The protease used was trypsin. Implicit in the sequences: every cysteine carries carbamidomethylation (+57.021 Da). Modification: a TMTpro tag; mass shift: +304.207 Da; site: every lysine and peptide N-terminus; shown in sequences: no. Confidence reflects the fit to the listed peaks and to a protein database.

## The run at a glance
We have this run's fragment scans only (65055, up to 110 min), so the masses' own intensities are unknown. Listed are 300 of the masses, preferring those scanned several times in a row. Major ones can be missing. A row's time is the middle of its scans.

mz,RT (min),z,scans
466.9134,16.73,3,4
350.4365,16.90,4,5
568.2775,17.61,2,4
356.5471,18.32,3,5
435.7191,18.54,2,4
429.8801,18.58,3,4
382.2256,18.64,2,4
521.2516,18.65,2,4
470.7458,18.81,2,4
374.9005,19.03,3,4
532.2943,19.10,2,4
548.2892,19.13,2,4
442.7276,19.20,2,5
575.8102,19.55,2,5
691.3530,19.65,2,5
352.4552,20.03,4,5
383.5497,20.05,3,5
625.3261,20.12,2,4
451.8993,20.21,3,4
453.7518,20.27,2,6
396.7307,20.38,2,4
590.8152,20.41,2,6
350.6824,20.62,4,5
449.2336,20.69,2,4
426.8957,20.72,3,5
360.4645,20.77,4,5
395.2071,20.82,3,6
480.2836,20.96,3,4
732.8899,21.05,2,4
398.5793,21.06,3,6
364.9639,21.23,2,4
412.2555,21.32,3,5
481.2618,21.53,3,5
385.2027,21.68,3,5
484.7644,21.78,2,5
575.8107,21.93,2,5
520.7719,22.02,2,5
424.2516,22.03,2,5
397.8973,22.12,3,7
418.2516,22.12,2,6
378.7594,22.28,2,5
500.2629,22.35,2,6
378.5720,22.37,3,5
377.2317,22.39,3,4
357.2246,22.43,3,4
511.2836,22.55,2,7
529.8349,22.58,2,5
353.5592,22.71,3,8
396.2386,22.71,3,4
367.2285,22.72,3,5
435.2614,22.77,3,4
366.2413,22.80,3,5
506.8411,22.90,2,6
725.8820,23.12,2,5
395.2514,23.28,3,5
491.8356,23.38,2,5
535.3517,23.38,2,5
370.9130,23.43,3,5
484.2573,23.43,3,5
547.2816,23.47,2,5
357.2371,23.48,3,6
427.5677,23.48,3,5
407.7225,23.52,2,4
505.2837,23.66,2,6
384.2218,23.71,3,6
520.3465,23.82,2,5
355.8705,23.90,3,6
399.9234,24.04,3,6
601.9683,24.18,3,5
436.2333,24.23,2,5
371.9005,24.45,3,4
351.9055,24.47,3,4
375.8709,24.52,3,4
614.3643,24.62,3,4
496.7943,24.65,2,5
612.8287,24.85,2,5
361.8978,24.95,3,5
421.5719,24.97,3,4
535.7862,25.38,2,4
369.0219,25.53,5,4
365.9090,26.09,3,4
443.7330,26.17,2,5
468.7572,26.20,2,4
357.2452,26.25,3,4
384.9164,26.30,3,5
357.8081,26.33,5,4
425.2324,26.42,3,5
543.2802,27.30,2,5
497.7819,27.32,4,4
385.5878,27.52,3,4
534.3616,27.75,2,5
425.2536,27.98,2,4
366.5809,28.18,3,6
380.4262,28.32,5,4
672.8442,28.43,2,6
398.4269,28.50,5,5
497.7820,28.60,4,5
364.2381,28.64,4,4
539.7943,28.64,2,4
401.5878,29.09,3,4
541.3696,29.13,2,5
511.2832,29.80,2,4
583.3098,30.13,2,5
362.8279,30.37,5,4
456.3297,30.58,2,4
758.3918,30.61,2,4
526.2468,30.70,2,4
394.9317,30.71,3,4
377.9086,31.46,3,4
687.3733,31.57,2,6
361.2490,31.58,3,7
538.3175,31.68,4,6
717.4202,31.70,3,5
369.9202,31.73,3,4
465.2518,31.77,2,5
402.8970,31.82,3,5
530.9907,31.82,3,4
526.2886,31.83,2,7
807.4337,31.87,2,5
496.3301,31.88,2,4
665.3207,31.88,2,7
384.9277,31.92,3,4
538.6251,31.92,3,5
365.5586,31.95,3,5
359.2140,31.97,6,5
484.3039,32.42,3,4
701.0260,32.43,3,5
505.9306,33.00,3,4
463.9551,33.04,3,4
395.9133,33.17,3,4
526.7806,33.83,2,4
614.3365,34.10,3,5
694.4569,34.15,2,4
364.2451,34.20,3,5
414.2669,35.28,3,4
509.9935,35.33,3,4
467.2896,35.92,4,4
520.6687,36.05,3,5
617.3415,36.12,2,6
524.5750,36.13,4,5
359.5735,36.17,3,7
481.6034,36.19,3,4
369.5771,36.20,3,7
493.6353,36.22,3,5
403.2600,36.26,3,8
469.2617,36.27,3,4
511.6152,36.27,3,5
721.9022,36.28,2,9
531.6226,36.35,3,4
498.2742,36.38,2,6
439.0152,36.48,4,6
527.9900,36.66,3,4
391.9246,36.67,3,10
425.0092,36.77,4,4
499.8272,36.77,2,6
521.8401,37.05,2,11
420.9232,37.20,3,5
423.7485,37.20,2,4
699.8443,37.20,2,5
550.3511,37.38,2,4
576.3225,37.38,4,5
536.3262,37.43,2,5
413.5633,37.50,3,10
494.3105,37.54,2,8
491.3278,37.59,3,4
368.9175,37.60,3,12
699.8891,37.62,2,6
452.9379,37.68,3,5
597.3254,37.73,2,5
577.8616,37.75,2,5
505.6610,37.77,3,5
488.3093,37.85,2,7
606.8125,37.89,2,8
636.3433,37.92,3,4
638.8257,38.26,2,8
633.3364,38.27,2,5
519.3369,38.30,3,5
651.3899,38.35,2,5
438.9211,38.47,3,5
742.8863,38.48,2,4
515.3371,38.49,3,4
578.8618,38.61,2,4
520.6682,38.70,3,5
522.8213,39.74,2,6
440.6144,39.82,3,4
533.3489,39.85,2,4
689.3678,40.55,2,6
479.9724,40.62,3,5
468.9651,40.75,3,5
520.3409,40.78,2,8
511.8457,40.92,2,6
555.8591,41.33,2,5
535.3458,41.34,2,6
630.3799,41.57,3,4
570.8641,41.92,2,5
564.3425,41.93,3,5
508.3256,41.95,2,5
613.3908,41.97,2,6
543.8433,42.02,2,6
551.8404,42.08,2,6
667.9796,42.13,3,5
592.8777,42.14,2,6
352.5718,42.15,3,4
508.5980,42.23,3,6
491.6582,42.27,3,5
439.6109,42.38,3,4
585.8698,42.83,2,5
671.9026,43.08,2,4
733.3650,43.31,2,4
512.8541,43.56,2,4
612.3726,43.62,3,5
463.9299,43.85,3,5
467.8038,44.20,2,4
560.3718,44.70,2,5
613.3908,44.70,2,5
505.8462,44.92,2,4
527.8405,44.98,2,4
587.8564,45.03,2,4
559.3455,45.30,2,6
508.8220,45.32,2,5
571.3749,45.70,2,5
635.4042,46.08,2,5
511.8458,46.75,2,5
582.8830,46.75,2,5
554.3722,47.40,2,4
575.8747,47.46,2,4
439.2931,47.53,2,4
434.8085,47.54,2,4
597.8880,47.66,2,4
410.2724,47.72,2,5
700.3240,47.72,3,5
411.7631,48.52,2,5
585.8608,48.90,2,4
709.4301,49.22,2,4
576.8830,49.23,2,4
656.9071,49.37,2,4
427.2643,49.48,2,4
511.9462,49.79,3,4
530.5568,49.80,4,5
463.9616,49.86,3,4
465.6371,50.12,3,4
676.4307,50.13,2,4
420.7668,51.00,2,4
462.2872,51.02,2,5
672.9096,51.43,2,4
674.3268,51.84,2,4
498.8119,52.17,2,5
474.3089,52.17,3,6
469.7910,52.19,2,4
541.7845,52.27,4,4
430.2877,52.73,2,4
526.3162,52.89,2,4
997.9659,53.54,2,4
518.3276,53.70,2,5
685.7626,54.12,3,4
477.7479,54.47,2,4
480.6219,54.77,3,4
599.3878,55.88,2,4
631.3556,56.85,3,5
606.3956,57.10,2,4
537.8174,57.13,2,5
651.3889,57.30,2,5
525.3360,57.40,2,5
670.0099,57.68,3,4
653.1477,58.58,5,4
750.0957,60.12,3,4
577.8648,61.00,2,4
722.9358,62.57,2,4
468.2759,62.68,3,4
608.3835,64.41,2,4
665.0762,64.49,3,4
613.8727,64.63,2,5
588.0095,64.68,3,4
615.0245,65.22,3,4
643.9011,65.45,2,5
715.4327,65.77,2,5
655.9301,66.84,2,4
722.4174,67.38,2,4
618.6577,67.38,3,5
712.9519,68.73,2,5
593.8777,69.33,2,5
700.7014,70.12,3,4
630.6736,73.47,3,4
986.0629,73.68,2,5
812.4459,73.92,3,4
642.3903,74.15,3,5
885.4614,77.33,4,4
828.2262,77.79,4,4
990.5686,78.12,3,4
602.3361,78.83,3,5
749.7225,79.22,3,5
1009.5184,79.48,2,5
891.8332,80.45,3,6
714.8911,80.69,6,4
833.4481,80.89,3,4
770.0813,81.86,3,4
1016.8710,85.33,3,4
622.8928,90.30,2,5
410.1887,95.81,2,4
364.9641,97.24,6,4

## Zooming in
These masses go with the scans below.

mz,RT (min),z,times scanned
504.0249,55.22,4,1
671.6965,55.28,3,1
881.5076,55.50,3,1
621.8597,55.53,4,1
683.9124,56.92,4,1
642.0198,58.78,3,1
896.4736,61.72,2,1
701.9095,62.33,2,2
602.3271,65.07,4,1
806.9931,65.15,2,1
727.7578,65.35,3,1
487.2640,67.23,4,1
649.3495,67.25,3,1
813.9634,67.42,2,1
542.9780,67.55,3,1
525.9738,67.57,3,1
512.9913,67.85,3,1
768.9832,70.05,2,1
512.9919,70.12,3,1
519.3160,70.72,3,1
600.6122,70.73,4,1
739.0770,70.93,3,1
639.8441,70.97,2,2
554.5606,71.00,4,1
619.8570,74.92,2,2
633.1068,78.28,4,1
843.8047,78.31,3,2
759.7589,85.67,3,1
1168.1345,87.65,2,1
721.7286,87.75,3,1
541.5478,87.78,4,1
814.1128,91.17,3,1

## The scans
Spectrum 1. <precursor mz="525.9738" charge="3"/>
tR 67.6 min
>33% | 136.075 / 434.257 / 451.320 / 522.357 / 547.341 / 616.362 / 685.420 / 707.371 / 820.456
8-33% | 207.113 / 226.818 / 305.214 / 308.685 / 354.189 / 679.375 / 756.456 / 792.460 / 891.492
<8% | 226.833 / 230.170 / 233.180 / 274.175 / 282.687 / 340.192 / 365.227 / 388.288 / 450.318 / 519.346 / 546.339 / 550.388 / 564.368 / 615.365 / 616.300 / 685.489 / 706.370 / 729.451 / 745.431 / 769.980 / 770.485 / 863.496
First choice: ELCLAYAK (secure)
Fragment matches: 136.075 Imm-Y, 305.214 whole tag, 434.257 b1, 451.320 y1, 519.346 a2, 522.357 y2, 547.341 b2, 679.375 a3, 685.420 y3, 707.371 b3, 756.456 y4, 792.460 a4, 820.456 b4, 863.496 a5, 891.492 b5

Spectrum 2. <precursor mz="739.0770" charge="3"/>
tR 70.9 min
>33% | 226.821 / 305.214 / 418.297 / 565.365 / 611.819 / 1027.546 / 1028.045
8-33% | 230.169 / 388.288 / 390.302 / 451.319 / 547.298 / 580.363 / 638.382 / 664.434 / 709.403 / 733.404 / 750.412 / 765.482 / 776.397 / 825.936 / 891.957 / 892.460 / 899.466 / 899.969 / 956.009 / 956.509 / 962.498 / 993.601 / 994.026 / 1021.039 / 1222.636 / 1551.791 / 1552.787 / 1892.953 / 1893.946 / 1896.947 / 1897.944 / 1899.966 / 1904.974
First choice: LFVTLDENNREEK (secure)
Fragment matches: 305.214 whole tag, 390.302 a1, 418.297 b1, 451.319 y1, 547.298 y6²⁺, 565.365 b2, 580.363 y2, 611.819 y7²⁺, 664.434 b3, 709.403 y3, 733.404 precursor-NH3³⁺, 765.482 b4, 776.397 y10²⁺, 825.936 y11²⁺, 899.466 y12²⁺, 899.969 y12²⁺ isotope, 993.601 b6, 1222.636 y7, 1551.791 y10, 1552.787 y10 isotope

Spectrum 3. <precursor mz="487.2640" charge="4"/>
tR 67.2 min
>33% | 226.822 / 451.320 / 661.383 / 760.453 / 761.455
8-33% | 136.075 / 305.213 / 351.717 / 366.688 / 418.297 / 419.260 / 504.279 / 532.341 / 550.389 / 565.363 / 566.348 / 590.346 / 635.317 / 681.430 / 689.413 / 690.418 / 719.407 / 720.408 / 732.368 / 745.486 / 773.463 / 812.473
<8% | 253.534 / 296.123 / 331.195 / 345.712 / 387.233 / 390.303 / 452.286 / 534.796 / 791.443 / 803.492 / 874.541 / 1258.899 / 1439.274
First choice: FLHAPDTYMDK (secure)
Fragment matches: 136.075 Imm-Y, 305.213 whole tag, 351.717 b3²⁺, 387.233 b4²⁺, 451.320 y1, 452.286 b1, 534.796 b7-H2O²⁺, 565.363 b2, 566.348 y2, 773.463 b4

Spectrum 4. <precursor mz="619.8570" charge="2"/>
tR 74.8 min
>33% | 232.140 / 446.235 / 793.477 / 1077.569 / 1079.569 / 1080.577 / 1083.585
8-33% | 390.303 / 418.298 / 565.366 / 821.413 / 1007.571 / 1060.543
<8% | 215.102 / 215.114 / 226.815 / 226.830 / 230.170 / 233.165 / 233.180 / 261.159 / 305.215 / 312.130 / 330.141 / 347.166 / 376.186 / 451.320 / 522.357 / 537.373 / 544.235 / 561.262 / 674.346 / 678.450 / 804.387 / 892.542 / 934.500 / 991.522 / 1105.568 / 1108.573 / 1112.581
First choice: IFLDVDGR (secure)
Fragment matches: 215.102 DV internal, 215.114 y2-NH3, 232.140 y2, 233.165 FL-CO internal, 261.159 FL internal, 305.215 whole tag, 330.141 y3-NH3, 347.166 y3, 376.186 FLD internal, 390.303 a1, 418.298 b1, 446.235 y4, 537.373 a2, 544.235 y5-NH3, 561.262 y5, 565.366 b2, 674.346 y6, 678.450 b3, 793.477 b4, 804.387 y7-NH3, 821.413 y7, 892.542 b5, 1007.571 b6

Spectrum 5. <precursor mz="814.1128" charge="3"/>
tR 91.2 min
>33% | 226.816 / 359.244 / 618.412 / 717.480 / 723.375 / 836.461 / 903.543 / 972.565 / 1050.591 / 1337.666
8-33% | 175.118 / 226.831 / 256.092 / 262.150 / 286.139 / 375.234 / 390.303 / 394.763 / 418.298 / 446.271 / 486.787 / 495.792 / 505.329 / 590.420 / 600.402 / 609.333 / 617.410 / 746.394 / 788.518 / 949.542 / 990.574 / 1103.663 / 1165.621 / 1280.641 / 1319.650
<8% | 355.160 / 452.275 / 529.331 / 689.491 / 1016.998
First choice: LSIVADSLGDDTILNYAISR (secure)
Fragment matches: 175.118 y1, 262.150 y2, 286.139 VAD internal, 375.234 y3, 390.303 a1, 418.298 b1, 446.271 y4, 505.329 b2, 590.420 a3, 600.402 b3-H2O, 609.333 y5, 618.412 b3, 717.480 b4, 723.375 y6, 788.518 b5, 836.461 y7, 903.543 b6, 949.542 y8, 972.565 b7-H2O, 990.574 b7, 1050.591 y9, 1103.663 b8, 1165.621 y10, 1280.641 y11, 1319.650 y12-H2O, 1337.666 y12

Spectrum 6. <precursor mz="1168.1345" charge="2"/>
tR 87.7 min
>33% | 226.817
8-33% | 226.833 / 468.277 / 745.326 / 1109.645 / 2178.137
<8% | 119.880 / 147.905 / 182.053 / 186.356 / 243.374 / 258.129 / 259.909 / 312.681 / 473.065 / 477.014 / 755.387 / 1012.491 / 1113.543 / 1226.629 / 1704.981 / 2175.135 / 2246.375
First choice: YTGEQETLPLSPQWILR (probable)
Fragment matches: 468.277 b1, 755.387 b4, 1012.491 b6, 1109.645 y9, 1113.543 b7, 1226.629 b8

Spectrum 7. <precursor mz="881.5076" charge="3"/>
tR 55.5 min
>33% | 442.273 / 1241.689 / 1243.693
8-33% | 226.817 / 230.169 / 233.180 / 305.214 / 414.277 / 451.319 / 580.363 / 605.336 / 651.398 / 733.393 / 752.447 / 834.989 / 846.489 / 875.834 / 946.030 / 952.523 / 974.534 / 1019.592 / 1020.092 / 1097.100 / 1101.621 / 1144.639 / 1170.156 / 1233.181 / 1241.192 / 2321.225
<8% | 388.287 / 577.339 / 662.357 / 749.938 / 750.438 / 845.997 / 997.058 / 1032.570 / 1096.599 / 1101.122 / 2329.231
First choice: HYGALQGLNKAETAEK (secure)
Fragment matches: 305.214 whole tag, 414.277 a1, 442.273 b1, 451.319 y1, 577.339 a2, 580.363 y2, 605.336 b2, 651.398 y3, 662.357 b3, 733.393 b4, 749.938 y8²⁺, 750.438 y8²⁺ isotope, 752.447 y4, 834.989 y10²⁺, 845.997 b10²⁺, 875.834 precursor-NH3³⁺, 946.030 b12²⁺, 952.523 y6, 974.534 b6, 1019.592 y14²⁺, 1020.092 y14²⁺ isotope, 1096.599 b15²⁺, 1097.100 b15²⁺ isotope, 1101.122 y15²⁺, 1101.621 y15²⁺ isotope, 1144.639 b8

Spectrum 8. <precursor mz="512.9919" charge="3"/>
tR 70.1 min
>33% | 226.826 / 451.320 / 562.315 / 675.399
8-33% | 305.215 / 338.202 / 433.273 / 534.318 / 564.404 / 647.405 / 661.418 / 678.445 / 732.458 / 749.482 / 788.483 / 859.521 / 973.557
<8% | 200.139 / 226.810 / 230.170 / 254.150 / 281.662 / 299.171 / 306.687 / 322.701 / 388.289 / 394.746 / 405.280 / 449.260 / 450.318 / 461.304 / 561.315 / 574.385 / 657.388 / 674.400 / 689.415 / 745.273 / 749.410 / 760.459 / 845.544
First choice: QELLANIK (secure)
Fragment matches: 299.171 LAN internal, 305.215 whole tag, 405.280 a1, 433.273 b1, 451.320 y1, 534.318 a2, 562.315 b2, 564.404 y2, 647.405 a3, 657.388 b3-H2O, 661.418 y3-NH3, 675.399 b3, 678.445 y3, 732.458 y4-NH3, 749.482 y4, 788.483 b4, 845.544 y5-NH3, 859.521 b5, 973.557 b6

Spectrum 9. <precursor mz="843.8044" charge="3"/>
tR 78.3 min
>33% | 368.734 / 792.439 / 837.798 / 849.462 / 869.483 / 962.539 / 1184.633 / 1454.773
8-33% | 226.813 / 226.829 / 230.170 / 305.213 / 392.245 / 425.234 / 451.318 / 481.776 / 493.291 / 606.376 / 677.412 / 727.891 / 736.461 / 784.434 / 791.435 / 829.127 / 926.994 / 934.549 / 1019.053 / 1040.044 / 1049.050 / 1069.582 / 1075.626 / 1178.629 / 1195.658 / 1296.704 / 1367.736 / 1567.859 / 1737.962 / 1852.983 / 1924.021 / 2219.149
First choice: STLADGLLSATGSLSDREK (secure)
Fragment matches: 305.213 whole tag, 368.734 y3²⁺, 392.245 b1, 451.318 y1, 493.291 b2, 606.376 b3, 677.412 b4, 727.891 y11²⁺, 736.461 y3, 784.434 y12²⁺, 792.439 b5, 837.798 precursor-H2O³⁺, 849.462 b6, 869.483 y14²⁺, 926.994 y15²⁺, 934.549 a7, 962.539 b7, 1019.053 y17²⁺, 1040.044 b18²⁺, 1069.582 y18²⁺, 1075.626 b8, 1178.629 y8-NH3, 1195.658 y8, 1296.704 y9, 1367.736 y10, 1454.773 y11, 1567.859 y12, 1737.962 y14, 1852.983 y15, 1924.021 y16

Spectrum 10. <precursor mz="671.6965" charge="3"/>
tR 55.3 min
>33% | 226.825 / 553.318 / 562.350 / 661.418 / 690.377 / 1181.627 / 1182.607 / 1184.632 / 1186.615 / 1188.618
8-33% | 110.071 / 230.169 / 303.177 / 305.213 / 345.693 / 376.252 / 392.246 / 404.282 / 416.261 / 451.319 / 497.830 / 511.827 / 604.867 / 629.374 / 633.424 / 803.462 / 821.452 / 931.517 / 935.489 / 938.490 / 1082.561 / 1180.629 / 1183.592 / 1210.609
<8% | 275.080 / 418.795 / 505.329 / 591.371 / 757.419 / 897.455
First choice: SIGVCNFQIHHLQR (secure)
Fragment matches: 110.071 Imm-H, 303.177 y2, 305.213 whole tag, 345.693 y5²⁺, 392.246 b1, 416.261 y3, 505.329 b2, 553.318 y4, 562.350 b3, 633.424 a4, 661.418 b4, 690.377 y5, 803.462 y6, 821.452 b5, 931.517 y7, 935.489 b6, 1082.561 b7, 1210.609 b8

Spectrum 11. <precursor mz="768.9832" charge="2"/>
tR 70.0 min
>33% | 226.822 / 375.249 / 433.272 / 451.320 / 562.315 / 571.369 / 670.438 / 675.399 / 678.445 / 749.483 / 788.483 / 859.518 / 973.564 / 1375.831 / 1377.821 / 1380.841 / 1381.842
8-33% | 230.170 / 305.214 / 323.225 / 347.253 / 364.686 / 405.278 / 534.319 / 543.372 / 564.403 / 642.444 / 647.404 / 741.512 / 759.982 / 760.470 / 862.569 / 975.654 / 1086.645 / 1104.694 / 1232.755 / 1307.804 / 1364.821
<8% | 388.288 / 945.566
Same neutral mass as scan 8, in a different charge state and at about the same time. The peaks in common include that scan's b3, b4, b5, b6, y1, y2, y3 and y4.
First choice: QELLANIK (secure)
Fragment matches: 305.214 whole tag, 375.249 y4²⁺, 405.278 a1, 433.272 b1, 451.320 y1, 534.319 a2, 562.315 b2, 564.403 y2, 647.404 a3, 675.399 b3, 678.445 y3, 749.483 y4, 759.982 precursor-H2O²⁺, 760.470 precursor-NH3²⁺, 788.483 b4, 859.518 b5, 862.569 y5, 945.566 a6, 973.564 b6, 975.654 y6, 1086.645 b7, 1104.694 y7

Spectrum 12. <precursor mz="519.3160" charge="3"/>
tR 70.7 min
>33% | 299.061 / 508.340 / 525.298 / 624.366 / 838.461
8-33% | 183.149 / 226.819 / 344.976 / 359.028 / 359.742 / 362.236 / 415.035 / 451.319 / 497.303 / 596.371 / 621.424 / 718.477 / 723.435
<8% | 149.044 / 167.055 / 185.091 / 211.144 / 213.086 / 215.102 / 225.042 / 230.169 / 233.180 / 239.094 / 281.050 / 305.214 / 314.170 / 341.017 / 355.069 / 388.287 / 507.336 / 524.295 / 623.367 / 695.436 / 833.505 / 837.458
First choice: GYVVDPLGK (secure)
Fragment matches: 183.149 PL-CO internal, 185.091 DP-CO internal, 211.144 PL internal, 213.086 DP internal, 215.102 VD internal, 305.214 whole tag, 314.170 VVD internal, 359.742 y4²⁺, 362.236 b1, 451.319 y1, 497.303 a2, 508.340 y2, 525.298 b2, 596.371 a3, 621.424 y3, 624.366 b3, 695.436 a4, 718.477 y4, 723.435 b4, 833.505 y5, 838.461 b5

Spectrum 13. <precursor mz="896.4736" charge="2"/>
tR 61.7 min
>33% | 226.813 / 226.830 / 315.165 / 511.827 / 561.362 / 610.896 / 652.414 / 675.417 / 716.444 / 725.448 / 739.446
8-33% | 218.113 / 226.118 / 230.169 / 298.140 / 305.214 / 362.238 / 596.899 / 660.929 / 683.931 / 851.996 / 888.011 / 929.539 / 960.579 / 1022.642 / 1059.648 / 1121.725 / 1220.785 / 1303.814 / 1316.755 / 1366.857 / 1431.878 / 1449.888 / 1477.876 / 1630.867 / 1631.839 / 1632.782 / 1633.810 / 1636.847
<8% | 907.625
First choice: GENEELASAGEIIR (uncertain)
Fragment matches: 305.214 whole tag, 362.238 b1, 929.539 y9

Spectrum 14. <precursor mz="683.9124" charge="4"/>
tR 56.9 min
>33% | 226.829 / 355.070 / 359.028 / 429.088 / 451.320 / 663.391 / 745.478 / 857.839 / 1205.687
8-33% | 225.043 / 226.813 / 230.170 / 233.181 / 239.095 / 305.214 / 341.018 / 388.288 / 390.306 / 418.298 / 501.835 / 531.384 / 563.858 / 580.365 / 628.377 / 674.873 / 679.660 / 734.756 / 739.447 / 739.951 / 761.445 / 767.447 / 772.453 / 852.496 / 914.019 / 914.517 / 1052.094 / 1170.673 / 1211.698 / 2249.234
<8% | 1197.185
First choice: LLVDGKQDENKEK (secure)
Fragment matches: 305.214 whole tag, 390.306 a1, 418.298 b1, 451.320 y1, 531.384 b2, 563.858 y4²⁺, 580.365 y2, 628.377 y5²⁺, 663.391 y9³⁺, 679.660 precursor-NH3⁴⁺, 734.756 y11³⁺, 739.447 b8²⁺, 739.951 b8²⁺ isotope, 745.478 b4, 761.445 b12³⁺, 772.453 y12³⁺, 1052.094 y10²⁺

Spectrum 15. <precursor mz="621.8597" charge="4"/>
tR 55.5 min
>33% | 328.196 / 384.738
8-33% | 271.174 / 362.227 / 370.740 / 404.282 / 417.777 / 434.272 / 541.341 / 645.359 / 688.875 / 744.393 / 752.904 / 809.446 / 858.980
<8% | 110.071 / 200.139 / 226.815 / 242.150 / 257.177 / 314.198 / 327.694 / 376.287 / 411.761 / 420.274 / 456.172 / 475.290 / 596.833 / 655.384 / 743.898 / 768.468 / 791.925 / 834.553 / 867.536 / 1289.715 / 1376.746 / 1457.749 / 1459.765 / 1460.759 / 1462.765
First choice: VHNIVLQSPNEDLNKR (secure)
Fragment matches: 110.071 Imm-H, 242.150 LQ internal, 271.174 b2²⁺, 328.196 b3²⁺, 376.287 a1, 384.738 b4²⁺, 404.282 b1, 417.777 y4²⁺, 434.272 b5²⁺, 456.172 PNED internal, 475.290 y5²⁺, 541.341 b2, 596.833 y7²⁺, 645.359 y8²⁺, 655.384 b3, 688.875 y9²⁺, 743.898 y10-H2O²⁺, 744.393 y10-NH3²⁺, 752.904 y10²⁺, 768.468 b4, 809.446 y11²⁺, 834.553 y4, 858.980 y12²⁺, 867.536 b5, 1289.715 y8, 1376.746 y9

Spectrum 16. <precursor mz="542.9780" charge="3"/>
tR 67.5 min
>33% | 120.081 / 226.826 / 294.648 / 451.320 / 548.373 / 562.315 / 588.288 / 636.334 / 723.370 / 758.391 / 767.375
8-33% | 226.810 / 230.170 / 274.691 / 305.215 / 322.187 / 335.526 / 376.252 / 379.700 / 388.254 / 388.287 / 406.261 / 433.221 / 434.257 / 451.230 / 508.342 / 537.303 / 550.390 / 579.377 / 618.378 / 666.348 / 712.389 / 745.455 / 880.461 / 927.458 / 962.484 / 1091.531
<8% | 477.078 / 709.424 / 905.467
First choice: AMEMLAQPK (secure)
Fragment matches: 274.691 y2²⁺, 305.215 whole tag, 376.252 b1, 451.320 y1, 537.303 precursor-NH3³⁺, 548.373 y2, 636.334 b3, 767.375 b4, 880.461 b5

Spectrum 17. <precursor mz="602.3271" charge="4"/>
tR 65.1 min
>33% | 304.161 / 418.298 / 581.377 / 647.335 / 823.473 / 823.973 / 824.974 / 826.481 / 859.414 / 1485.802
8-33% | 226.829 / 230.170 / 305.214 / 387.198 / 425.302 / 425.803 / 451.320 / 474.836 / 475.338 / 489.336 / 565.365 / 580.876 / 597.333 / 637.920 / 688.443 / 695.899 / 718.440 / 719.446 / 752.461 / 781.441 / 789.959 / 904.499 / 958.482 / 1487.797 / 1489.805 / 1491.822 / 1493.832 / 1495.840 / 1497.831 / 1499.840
First choice: IFTDANGTQHIGLHPIPDR (probable)
Fragment matches: 305.214 whole tag, 387.198 y3, 418.298 b1, 565.365 b2, 597.333 y5, 781.441 b4, 904.499 y8

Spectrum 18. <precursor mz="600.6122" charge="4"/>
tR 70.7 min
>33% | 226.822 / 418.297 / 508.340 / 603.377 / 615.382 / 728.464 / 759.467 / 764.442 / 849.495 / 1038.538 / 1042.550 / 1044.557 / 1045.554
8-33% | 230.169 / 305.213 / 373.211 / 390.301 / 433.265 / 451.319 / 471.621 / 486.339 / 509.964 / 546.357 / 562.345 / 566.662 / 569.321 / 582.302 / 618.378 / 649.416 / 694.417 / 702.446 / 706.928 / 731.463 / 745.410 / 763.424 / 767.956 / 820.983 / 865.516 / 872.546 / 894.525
First choice: LQGVGIN[Deamidated]DKHIEVIVR (secure)
Fragment matches: 305.213 whole tag, 390.301 a1, 418.297 b1, 433.265 y7²⁺, 471.621 y9³⁺, 486.339 y4, 509.964 y10³⁺, 546.357 b2, 566.662 y12³⁺, 603.377 b3, 615.382 y5, 649.416 y8²⁺, 702.446 b4, 706.928 y9²⁺, 728.464 y6, 759.467 b5, 764.442 y10²⁺, 767.956 b9²⁺, 820.983 y11²⁺, 849.495 y12²⁺, 865.516 y7, 872.546 b6

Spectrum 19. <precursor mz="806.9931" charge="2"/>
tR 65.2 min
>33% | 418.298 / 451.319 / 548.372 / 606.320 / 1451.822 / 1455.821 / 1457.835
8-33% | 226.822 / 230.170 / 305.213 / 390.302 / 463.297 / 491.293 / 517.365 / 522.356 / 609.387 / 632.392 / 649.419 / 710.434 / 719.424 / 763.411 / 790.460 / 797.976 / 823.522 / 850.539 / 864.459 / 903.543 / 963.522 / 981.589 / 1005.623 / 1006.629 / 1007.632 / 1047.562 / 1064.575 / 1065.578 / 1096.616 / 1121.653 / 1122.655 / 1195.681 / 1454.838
First choice: IVDSAITSAK (secure)
Fragment matches: 305.213 whole tag, 390.302 a1, 418.298 b1, 451.319 y1, 491.293 y7²⁺, 517.365 b2, 522.356 y2, 609.387 y3, 632.392 b3, 710.434 y4, 719.424 b4, 790.460 b5, 823.522 y5, 903.543 b6, 981.589 y7, 1096.616 y8, 1195.681 y9

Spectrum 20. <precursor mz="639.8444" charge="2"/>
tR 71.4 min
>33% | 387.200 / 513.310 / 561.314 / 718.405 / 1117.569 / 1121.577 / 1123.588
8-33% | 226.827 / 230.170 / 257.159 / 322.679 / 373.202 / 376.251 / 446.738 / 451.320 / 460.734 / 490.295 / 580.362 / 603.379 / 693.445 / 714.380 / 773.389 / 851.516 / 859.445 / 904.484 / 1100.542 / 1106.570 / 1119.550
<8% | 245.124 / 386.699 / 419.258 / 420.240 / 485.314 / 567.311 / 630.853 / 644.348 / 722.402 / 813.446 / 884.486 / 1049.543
First choice: DFFVAYGR (probable)
Fragment matches: 420.240 b1, 567.311 b2, 714.380 b3, 813.446 b4, 859.445 y7, 884.486 b5
Another precursor seems to contribute: AHMEFFGTIEK, 3+, precursor 640.02. Ions: 451.320 y1, 513.310 b2, 580.362 y2, 644.348 b3, 693.445 y3, 773.389 b4, 851.516 y5

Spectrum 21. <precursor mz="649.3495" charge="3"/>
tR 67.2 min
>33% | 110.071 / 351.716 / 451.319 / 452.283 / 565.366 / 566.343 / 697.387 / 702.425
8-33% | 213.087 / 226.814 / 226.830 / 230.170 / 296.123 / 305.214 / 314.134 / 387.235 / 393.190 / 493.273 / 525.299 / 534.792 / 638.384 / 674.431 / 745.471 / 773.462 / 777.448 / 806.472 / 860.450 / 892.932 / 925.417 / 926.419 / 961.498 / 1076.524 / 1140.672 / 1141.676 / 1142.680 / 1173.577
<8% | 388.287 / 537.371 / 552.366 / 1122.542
The same neutral mass as scan 3, in a different charge state and at about the same time. Shared peaks include scan 3's b1, b2, b3²⁺, b4, b4²⁺, y1 and y2.
First choice: FLHAPDTYMDK (secure)
Fragment matches: 110.071 Imm-H, 213.087 PD internal, 296.123 PDT-H2O internal, 305.214 whole tag, 314.134 PDT internal, 351.716 b3²⁺, 387.235 b4²⁺, 451.319 y1, 452.283 b1, 493.273 b6²⁺, 534.792 b7-H2O²⁺, 537.371 a2, 565.366 b2, 566.343 y2, 674.431 a3, 697.387 y3, 702.425 b3, 745.471 a4, 773.462 b4, 860.450 y4, 961.498 y5, 1076.524 y6, 1173.577 y7

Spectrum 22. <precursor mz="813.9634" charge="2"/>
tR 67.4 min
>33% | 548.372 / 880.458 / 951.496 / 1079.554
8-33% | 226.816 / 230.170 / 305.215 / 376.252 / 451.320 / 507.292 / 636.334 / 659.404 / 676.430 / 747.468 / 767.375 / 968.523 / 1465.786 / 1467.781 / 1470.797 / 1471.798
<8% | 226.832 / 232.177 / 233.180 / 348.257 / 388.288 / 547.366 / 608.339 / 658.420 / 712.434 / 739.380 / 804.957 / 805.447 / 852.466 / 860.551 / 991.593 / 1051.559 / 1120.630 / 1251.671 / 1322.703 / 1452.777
Same neutral mass as scan 16, at another charge and at about the same time. The peaks in common include that scan's b1, b3, b4, b5, y1 and y2.
First choice: AMEMLAQPK (secure)
Fragment matches: 305.215 whole tag, 348.257 a1, 376.252 b1, 451.320 y1, 507.292 b2, 548.372 y2, 608.339 a3, 636.334 b3, 658.420 y3-H2O, 659.404 y3-NH3, 676.430 y3, 739.380 a4, 747.468 y4, 767.375 b4, 804.957 precursor-H2O²⁺, 805.447 precursor-NH3²⁺, 852.466 a5, 860.551 y5, 880.458 b5, 951.496 b6, 991.593 y6, 1051.559 a7, 1079.554 b7, 1120.630 y7, 1251.671 y8

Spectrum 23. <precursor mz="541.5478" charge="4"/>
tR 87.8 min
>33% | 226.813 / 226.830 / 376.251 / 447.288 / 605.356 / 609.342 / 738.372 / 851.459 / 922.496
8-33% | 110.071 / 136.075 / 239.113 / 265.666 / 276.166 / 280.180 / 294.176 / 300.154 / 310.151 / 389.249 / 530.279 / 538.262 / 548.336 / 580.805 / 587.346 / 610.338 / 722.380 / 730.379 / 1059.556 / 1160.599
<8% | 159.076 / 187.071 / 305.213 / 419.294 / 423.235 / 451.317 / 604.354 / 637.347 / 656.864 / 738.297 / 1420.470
First choice: AATGVDALTHAIEGYITR (secure)
Fragment matches: 110.071 Imm-H, 136.075 Imm-Y, 159.076 TG internal, 187.071 DA internal, 239.113 TH internal, 276.166 y2, 300.154 DAL internal, 305.213 whole tag, 310.151 THA internal, 376.251 b1, 389.249 y3, 419.294 a2, 423.235 ALTH internal, 447.288 b2, 530.279 y9²⁺, 548.336 b3, 580.805 y10²⁺, 587.346 b4-H2O, 605.356 b4, 637.347 y11²⁺, 656.864 b11²⁺, 730.379 y13²⁺, 738.372 y6, 851.459 y7, 922.496 y8, 1059.556 y9, 1160.599 y10

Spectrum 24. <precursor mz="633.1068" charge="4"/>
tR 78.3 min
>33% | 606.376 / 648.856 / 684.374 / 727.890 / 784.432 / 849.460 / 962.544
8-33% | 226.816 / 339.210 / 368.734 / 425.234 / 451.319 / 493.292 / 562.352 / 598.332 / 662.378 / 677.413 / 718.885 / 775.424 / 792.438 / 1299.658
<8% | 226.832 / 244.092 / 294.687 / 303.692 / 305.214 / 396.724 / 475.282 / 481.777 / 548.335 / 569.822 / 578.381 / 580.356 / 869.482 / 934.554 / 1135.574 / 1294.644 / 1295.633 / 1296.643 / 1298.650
Same neutral mass as scan 9, at another charge and at about the same time. Shared peaks include that scan's b5, b6, b7, y1, y3²⁺, y11²⁺, y12²⁺ and y14²⁺.
First choice: STLADGLLSATGSLSDREK (secure)
Fragment matches: 244.092 ADG internal, 305.214 whole tag, 368.734 y3²⁺, 451.319 y1, 475.282 b2-H2O, 493.292 b2, 562.352 y2-H2O, 569.822 y7²⁺, 578.381 a3, 580.356 y2, 598.332 y8²⁺, 606.376 b3, 648.856 y9²⁺, 677.413 b4, 684.374 y10²⁺, 718.885 y11-H2O²⁺, 727.890 y11²⁺, 775.424 y12-H2O²⁺, 784.432 y12²⁺, 792.438 b5, 849.460 b6, 869.482 y14²⁺, 934.554 a7, 962.544 b7

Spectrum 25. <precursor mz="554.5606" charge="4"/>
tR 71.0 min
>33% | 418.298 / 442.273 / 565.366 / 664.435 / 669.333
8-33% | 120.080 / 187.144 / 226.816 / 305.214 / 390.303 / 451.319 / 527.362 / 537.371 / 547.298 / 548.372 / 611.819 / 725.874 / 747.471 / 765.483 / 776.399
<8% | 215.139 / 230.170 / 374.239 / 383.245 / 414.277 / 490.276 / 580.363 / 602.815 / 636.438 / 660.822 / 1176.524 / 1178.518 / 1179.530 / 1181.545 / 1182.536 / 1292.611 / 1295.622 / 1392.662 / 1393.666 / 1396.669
The same neutral mass as scan 2, at another charge and at about the same time. Recurring here: that scan's b2, b3, b4, y1, y2, y6²⁺, y7²⁺ and y10²⁺.
First choice: LFVTLDENNREEK (secure)
Fragment matches: 120.080 Imm-F, 187.144 TL-CO internal, 215.139 TL internal, 305.214 whole tag, 390.303 a1, 418.298 b1, 451.319 y1, 490.276 y5²⁺, 537.371 a2, 547.298 y6²⁺, 565.366 b2, 580.363 y2, 602.815 y7-H2O²⁺, 611.819 y7²⁺, 636.438 a3, 660.822 y8-NH3²⁺, 664.435 b3, 669.333 y8²⁺, 725.874 y9²⁺, 747.471 b4-H2O, 765.483 b4, 776.399 y10²⁺

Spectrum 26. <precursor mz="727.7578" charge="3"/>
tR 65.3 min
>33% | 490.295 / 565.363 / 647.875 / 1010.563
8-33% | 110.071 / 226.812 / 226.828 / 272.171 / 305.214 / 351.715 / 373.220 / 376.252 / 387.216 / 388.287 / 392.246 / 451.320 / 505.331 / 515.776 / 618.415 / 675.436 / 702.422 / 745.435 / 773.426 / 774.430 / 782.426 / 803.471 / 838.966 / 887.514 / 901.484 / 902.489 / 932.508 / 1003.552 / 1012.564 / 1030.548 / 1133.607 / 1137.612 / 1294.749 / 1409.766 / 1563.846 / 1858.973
First choice: SLIGPDGEQYKLPR (secure)
Fragment matches: 272.171 y2, 305.214 whole tag, 392.246 b1, 505.331 b2, 618.415 b3, 647.875 y8²⁺, 675.436 b4, 773.426 y11-H2O²⁺, 782.426 y11²⁺, 838.966 y12²⁺, 887.514 b6, 1294.749 y8, 1409.766 y9, 1563.846 y11
Another precursor seems to contribute: ANPWQQFAETHNK, 3+, precursor 727.06. Ions: 451.320 y1, 490.295 b2, 565.363 y2, 702.422 y3, 803.471 y4, 901.484 b5, 932.508 y5, 1003.552 y6

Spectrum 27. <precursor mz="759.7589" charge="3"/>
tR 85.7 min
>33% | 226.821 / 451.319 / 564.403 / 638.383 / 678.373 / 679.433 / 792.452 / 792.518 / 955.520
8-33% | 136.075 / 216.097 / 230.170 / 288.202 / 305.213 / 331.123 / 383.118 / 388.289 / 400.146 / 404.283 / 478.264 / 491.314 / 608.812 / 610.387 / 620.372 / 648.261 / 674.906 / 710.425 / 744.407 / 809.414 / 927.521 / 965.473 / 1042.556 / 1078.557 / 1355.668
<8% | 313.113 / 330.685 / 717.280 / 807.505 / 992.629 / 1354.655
First choice: VSFPGYSQDSILDLK (secure)
Fragment matches: 136.075 Imm-Y, 216.097 SQ internal, 305.213 whole tag, 313.113 SQD-H2O internal, 331.123 SQD internal, 404.283 b1, 451.319 y1, 491.314 b2, 564.403 y2, 610.387 a3, 620.372 b3-H2O, 638.383 b3, 648.261 PGYSQD internal, 679.433 y3, 792.452 b5, 792.518 y4, 927.521 a6, 955.520 b6, 992.629 y6, 1042.556 b7, 1354.655 b10-H2O, 1355.668 b10-H2O isotope

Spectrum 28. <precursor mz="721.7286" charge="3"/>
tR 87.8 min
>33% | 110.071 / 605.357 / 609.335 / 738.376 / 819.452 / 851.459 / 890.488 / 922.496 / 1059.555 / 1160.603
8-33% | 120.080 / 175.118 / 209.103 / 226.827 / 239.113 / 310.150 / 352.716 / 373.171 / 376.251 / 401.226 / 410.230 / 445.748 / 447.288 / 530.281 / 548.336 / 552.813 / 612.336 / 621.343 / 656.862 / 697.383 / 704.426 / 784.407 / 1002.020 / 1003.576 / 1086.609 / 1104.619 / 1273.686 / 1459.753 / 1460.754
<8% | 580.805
Same neutral mass as scan 23, at another charge and at about the same time. The peaks in common include that scan's b11²⁺, y6, y7, y8, y9, y9²⁺, y10 and y10²⁺.
First choice: AATGVDALTHAIEGYITR (secure)
Fragment matches: 110.071 Imm-H, 175.118 y1, 209.103 HA internal, 239.113 TH internal, 310.150 THA internal, 373.171 TGVD internal, 376.251 b1, 447.288 b2, 530.281 y9²⁺, 548.336 b3, 580.805 y10²⁺, 605.357 b4, 609.335 y5, 612.336 b10-H2O²⁺, 621.343 b10²⁺, 656.862 b11²⁺, 704.426 b5, 738.376 y6, 819.452 b6, 851.459 y7, 890.488 b7, 922.496 y8, 1003.576 b8, 1059.555 y9, 1086.609 b9-H2O, 1104.619 b9, 1160.603 y10, 1273.686 y11, 1459.753 y13, 1460.754 y13 isotope

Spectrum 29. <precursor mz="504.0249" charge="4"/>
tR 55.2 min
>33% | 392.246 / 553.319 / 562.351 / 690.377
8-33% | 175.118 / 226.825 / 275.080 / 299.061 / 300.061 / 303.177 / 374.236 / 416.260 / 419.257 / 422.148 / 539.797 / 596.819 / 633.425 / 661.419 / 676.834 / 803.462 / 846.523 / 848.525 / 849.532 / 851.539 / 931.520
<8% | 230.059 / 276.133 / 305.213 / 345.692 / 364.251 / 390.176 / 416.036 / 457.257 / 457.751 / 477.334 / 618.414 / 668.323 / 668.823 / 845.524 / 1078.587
Same neutral mass as scan 10, at another charge and at about the same time. Shared peaks include scan 10's b4, y2, y3, y4, y5, y5²⁺, y6 and y7.
First choice: SIGVCNFQIHHLQR (secure)
Fragment matches: 175.118 y1, 275.080 CN internal, 276.133 FQ internal, 303.177 y2, 305.213 whole tag, 345.692 y5²⁺, 364.251 a1, 390.176 NFQ internal, 392.246 b1, 416.260 y3, 422.148 CNF internal, 457.751 y7-NH3²⁺, 477.334 a2, 539.797 y8²⁺, 553.319 y4, 562.351 b3, 596.819 y9²⁺, 633.425 a4, 661.419 b4, 668.323 y10-NH3²⁺, 668.823 y10-NH3²⁺ isotope, 676.834 y10²⁺, 690.377 y5, 803.462 y6, 931.520 y7, 1078.587 y8

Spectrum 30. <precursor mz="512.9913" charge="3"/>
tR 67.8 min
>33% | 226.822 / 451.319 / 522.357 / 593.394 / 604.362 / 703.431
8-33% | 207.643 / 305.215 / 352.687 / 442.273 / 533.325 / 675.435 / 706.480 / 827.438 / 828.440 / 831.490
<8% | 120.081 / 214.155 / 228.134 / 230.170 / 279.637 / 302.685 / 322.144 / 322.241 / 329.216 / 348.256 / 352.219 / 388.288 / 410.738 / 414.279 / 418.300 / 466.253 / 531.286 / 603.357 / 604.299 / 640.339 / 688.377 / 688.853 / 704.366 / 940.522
First choice: IDAVQLAAK (uncertain) or IDAVQIAAK (uncertain)
Fragment matches for the first candidate: 228.134 VQ internal, 305.215 whole tag, 418.300 b1, 451.319 y1, 522.357 y2, 533.325 b2, 593.394 y3, 604.362 b3, 675.435 a4, 703.431 b4, 706.480 y4, 831.490 b5

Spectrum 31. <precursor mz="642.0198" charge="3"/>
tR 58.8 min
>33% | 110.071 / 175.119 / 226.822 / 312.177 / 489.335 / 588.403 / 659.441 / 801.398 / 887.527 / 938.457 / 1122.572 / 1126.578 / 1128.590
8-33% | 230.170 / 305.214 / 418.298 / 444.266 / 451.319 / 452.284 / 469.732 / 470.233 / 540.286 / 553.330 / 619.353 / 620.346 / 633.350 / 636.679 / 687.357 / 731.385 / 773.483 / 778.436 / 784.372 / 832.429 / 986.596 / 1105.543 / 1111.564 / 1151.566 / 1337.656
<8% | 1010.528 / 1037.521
First choice: LAVANNVHNFVEHR (secure)
Fragment matches: 110.071 Imm-H, 175.119 y1, 305.214 whole tag, 312.177 y2, 418.298 b1, 469.732 y7²⁺, 489.335 b2, 540.286 y4, 553.330 b8-H2O²⁺, 588.403 b3, 619.353 b9²⁺, 659.441 b4, 687.357 y5, 773.483 b5, 784.372 y6-NH3, 801.398 y6, 887.527 b6, 938.457 y7, 986.596 b7, 1037.521 y8, 1151.566 y9

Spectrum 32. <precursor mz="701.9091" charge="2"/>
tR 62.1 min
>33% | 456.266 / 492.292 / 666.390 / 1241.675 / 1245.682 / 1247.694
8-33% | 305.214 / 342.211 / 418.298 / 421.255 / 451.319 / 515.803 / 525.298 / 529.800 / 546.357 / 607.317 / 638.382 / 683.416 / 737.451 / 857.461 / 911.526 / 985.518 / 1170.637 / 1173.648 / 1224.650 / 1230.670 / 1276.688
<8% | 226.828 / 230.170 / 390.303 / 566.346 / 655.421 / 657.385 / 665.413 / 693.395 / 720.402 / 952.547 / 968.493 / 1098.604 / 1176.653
First choice: LQHIDFVRA (secure)
Fragment matches: 305.214 whole tag, 390.303 a1, 418.298 b1, 456.266 b5²⁺, 492.292 y4, 529.800 b6²⁺, 546.357 b2, 607.317 y5, 655.421 a3, 657.385 b8²⁺, 666.390 b3-NH3, 683.416 b3, 693.395 precursor-NH3²⁺, 720.402 y6, 857.461 y7, 911.526 b5, 968.493 y8-NH3, 985.518 y8

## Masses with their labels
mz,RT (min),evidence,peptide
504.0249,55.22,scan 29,SIGVCNFQIHHLQR
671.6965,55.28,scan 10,SIGVCNFQIHHLQR
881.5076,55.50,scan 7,HYGALQGLNKAETAEK
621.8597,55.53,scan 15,VHNIVLQSPNEDLNKR
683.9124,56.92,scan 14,LLVDGKQDENKEK
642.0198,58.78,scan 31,LAVANNVHNFVEHR
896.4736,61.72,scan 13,GENEELASAGEIIR (uncertain)
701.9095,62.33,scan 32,LQHIDFVRA
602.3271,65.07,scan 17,IFTDANGTQHIGLHPIPDR
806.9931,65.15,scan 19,IVDSAITSAK
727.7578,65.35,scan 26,SLIGPDGEQYKLPR
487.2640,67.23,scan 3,FLHAPDTYMDK
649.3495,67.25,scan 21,FLHAPDTYMDK
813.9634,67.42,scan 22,AMEMLAQPK
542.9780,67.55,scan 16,AMEMLAQPK
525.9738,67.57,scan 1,ELCLAYAK
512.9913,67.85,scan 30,IDAVQLAAK (I or L uncertain)
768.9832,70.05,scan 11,QELLANIK
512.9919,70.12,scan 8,QELLANIK
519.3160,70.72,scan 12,GYVVDPLGK
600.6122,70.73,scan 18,LQGVGIN[Deamidated]DKHIEVIVR
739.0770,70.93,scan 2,LFVTLDENNREEK
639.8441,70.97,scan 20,DFFVAYGR
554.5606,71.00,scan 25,LFVTLDENNREEK
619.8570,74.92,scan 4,IFLDVDGR
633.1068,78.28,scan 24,STLADGLLSATGSLSDREK
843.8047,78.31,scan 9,STLADGLLSATGSLSDREK
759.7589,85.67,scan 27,VSFPGYSQDSILDLK
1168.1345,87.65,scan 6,YTGEQETLPLSPQWILR
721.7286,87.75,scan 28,AATGVDALTHAIEGYITR
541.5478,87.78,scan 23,AATGVDALTHAIEGYITR
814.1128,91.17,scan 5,LSIVADSLGDDTILNYAISR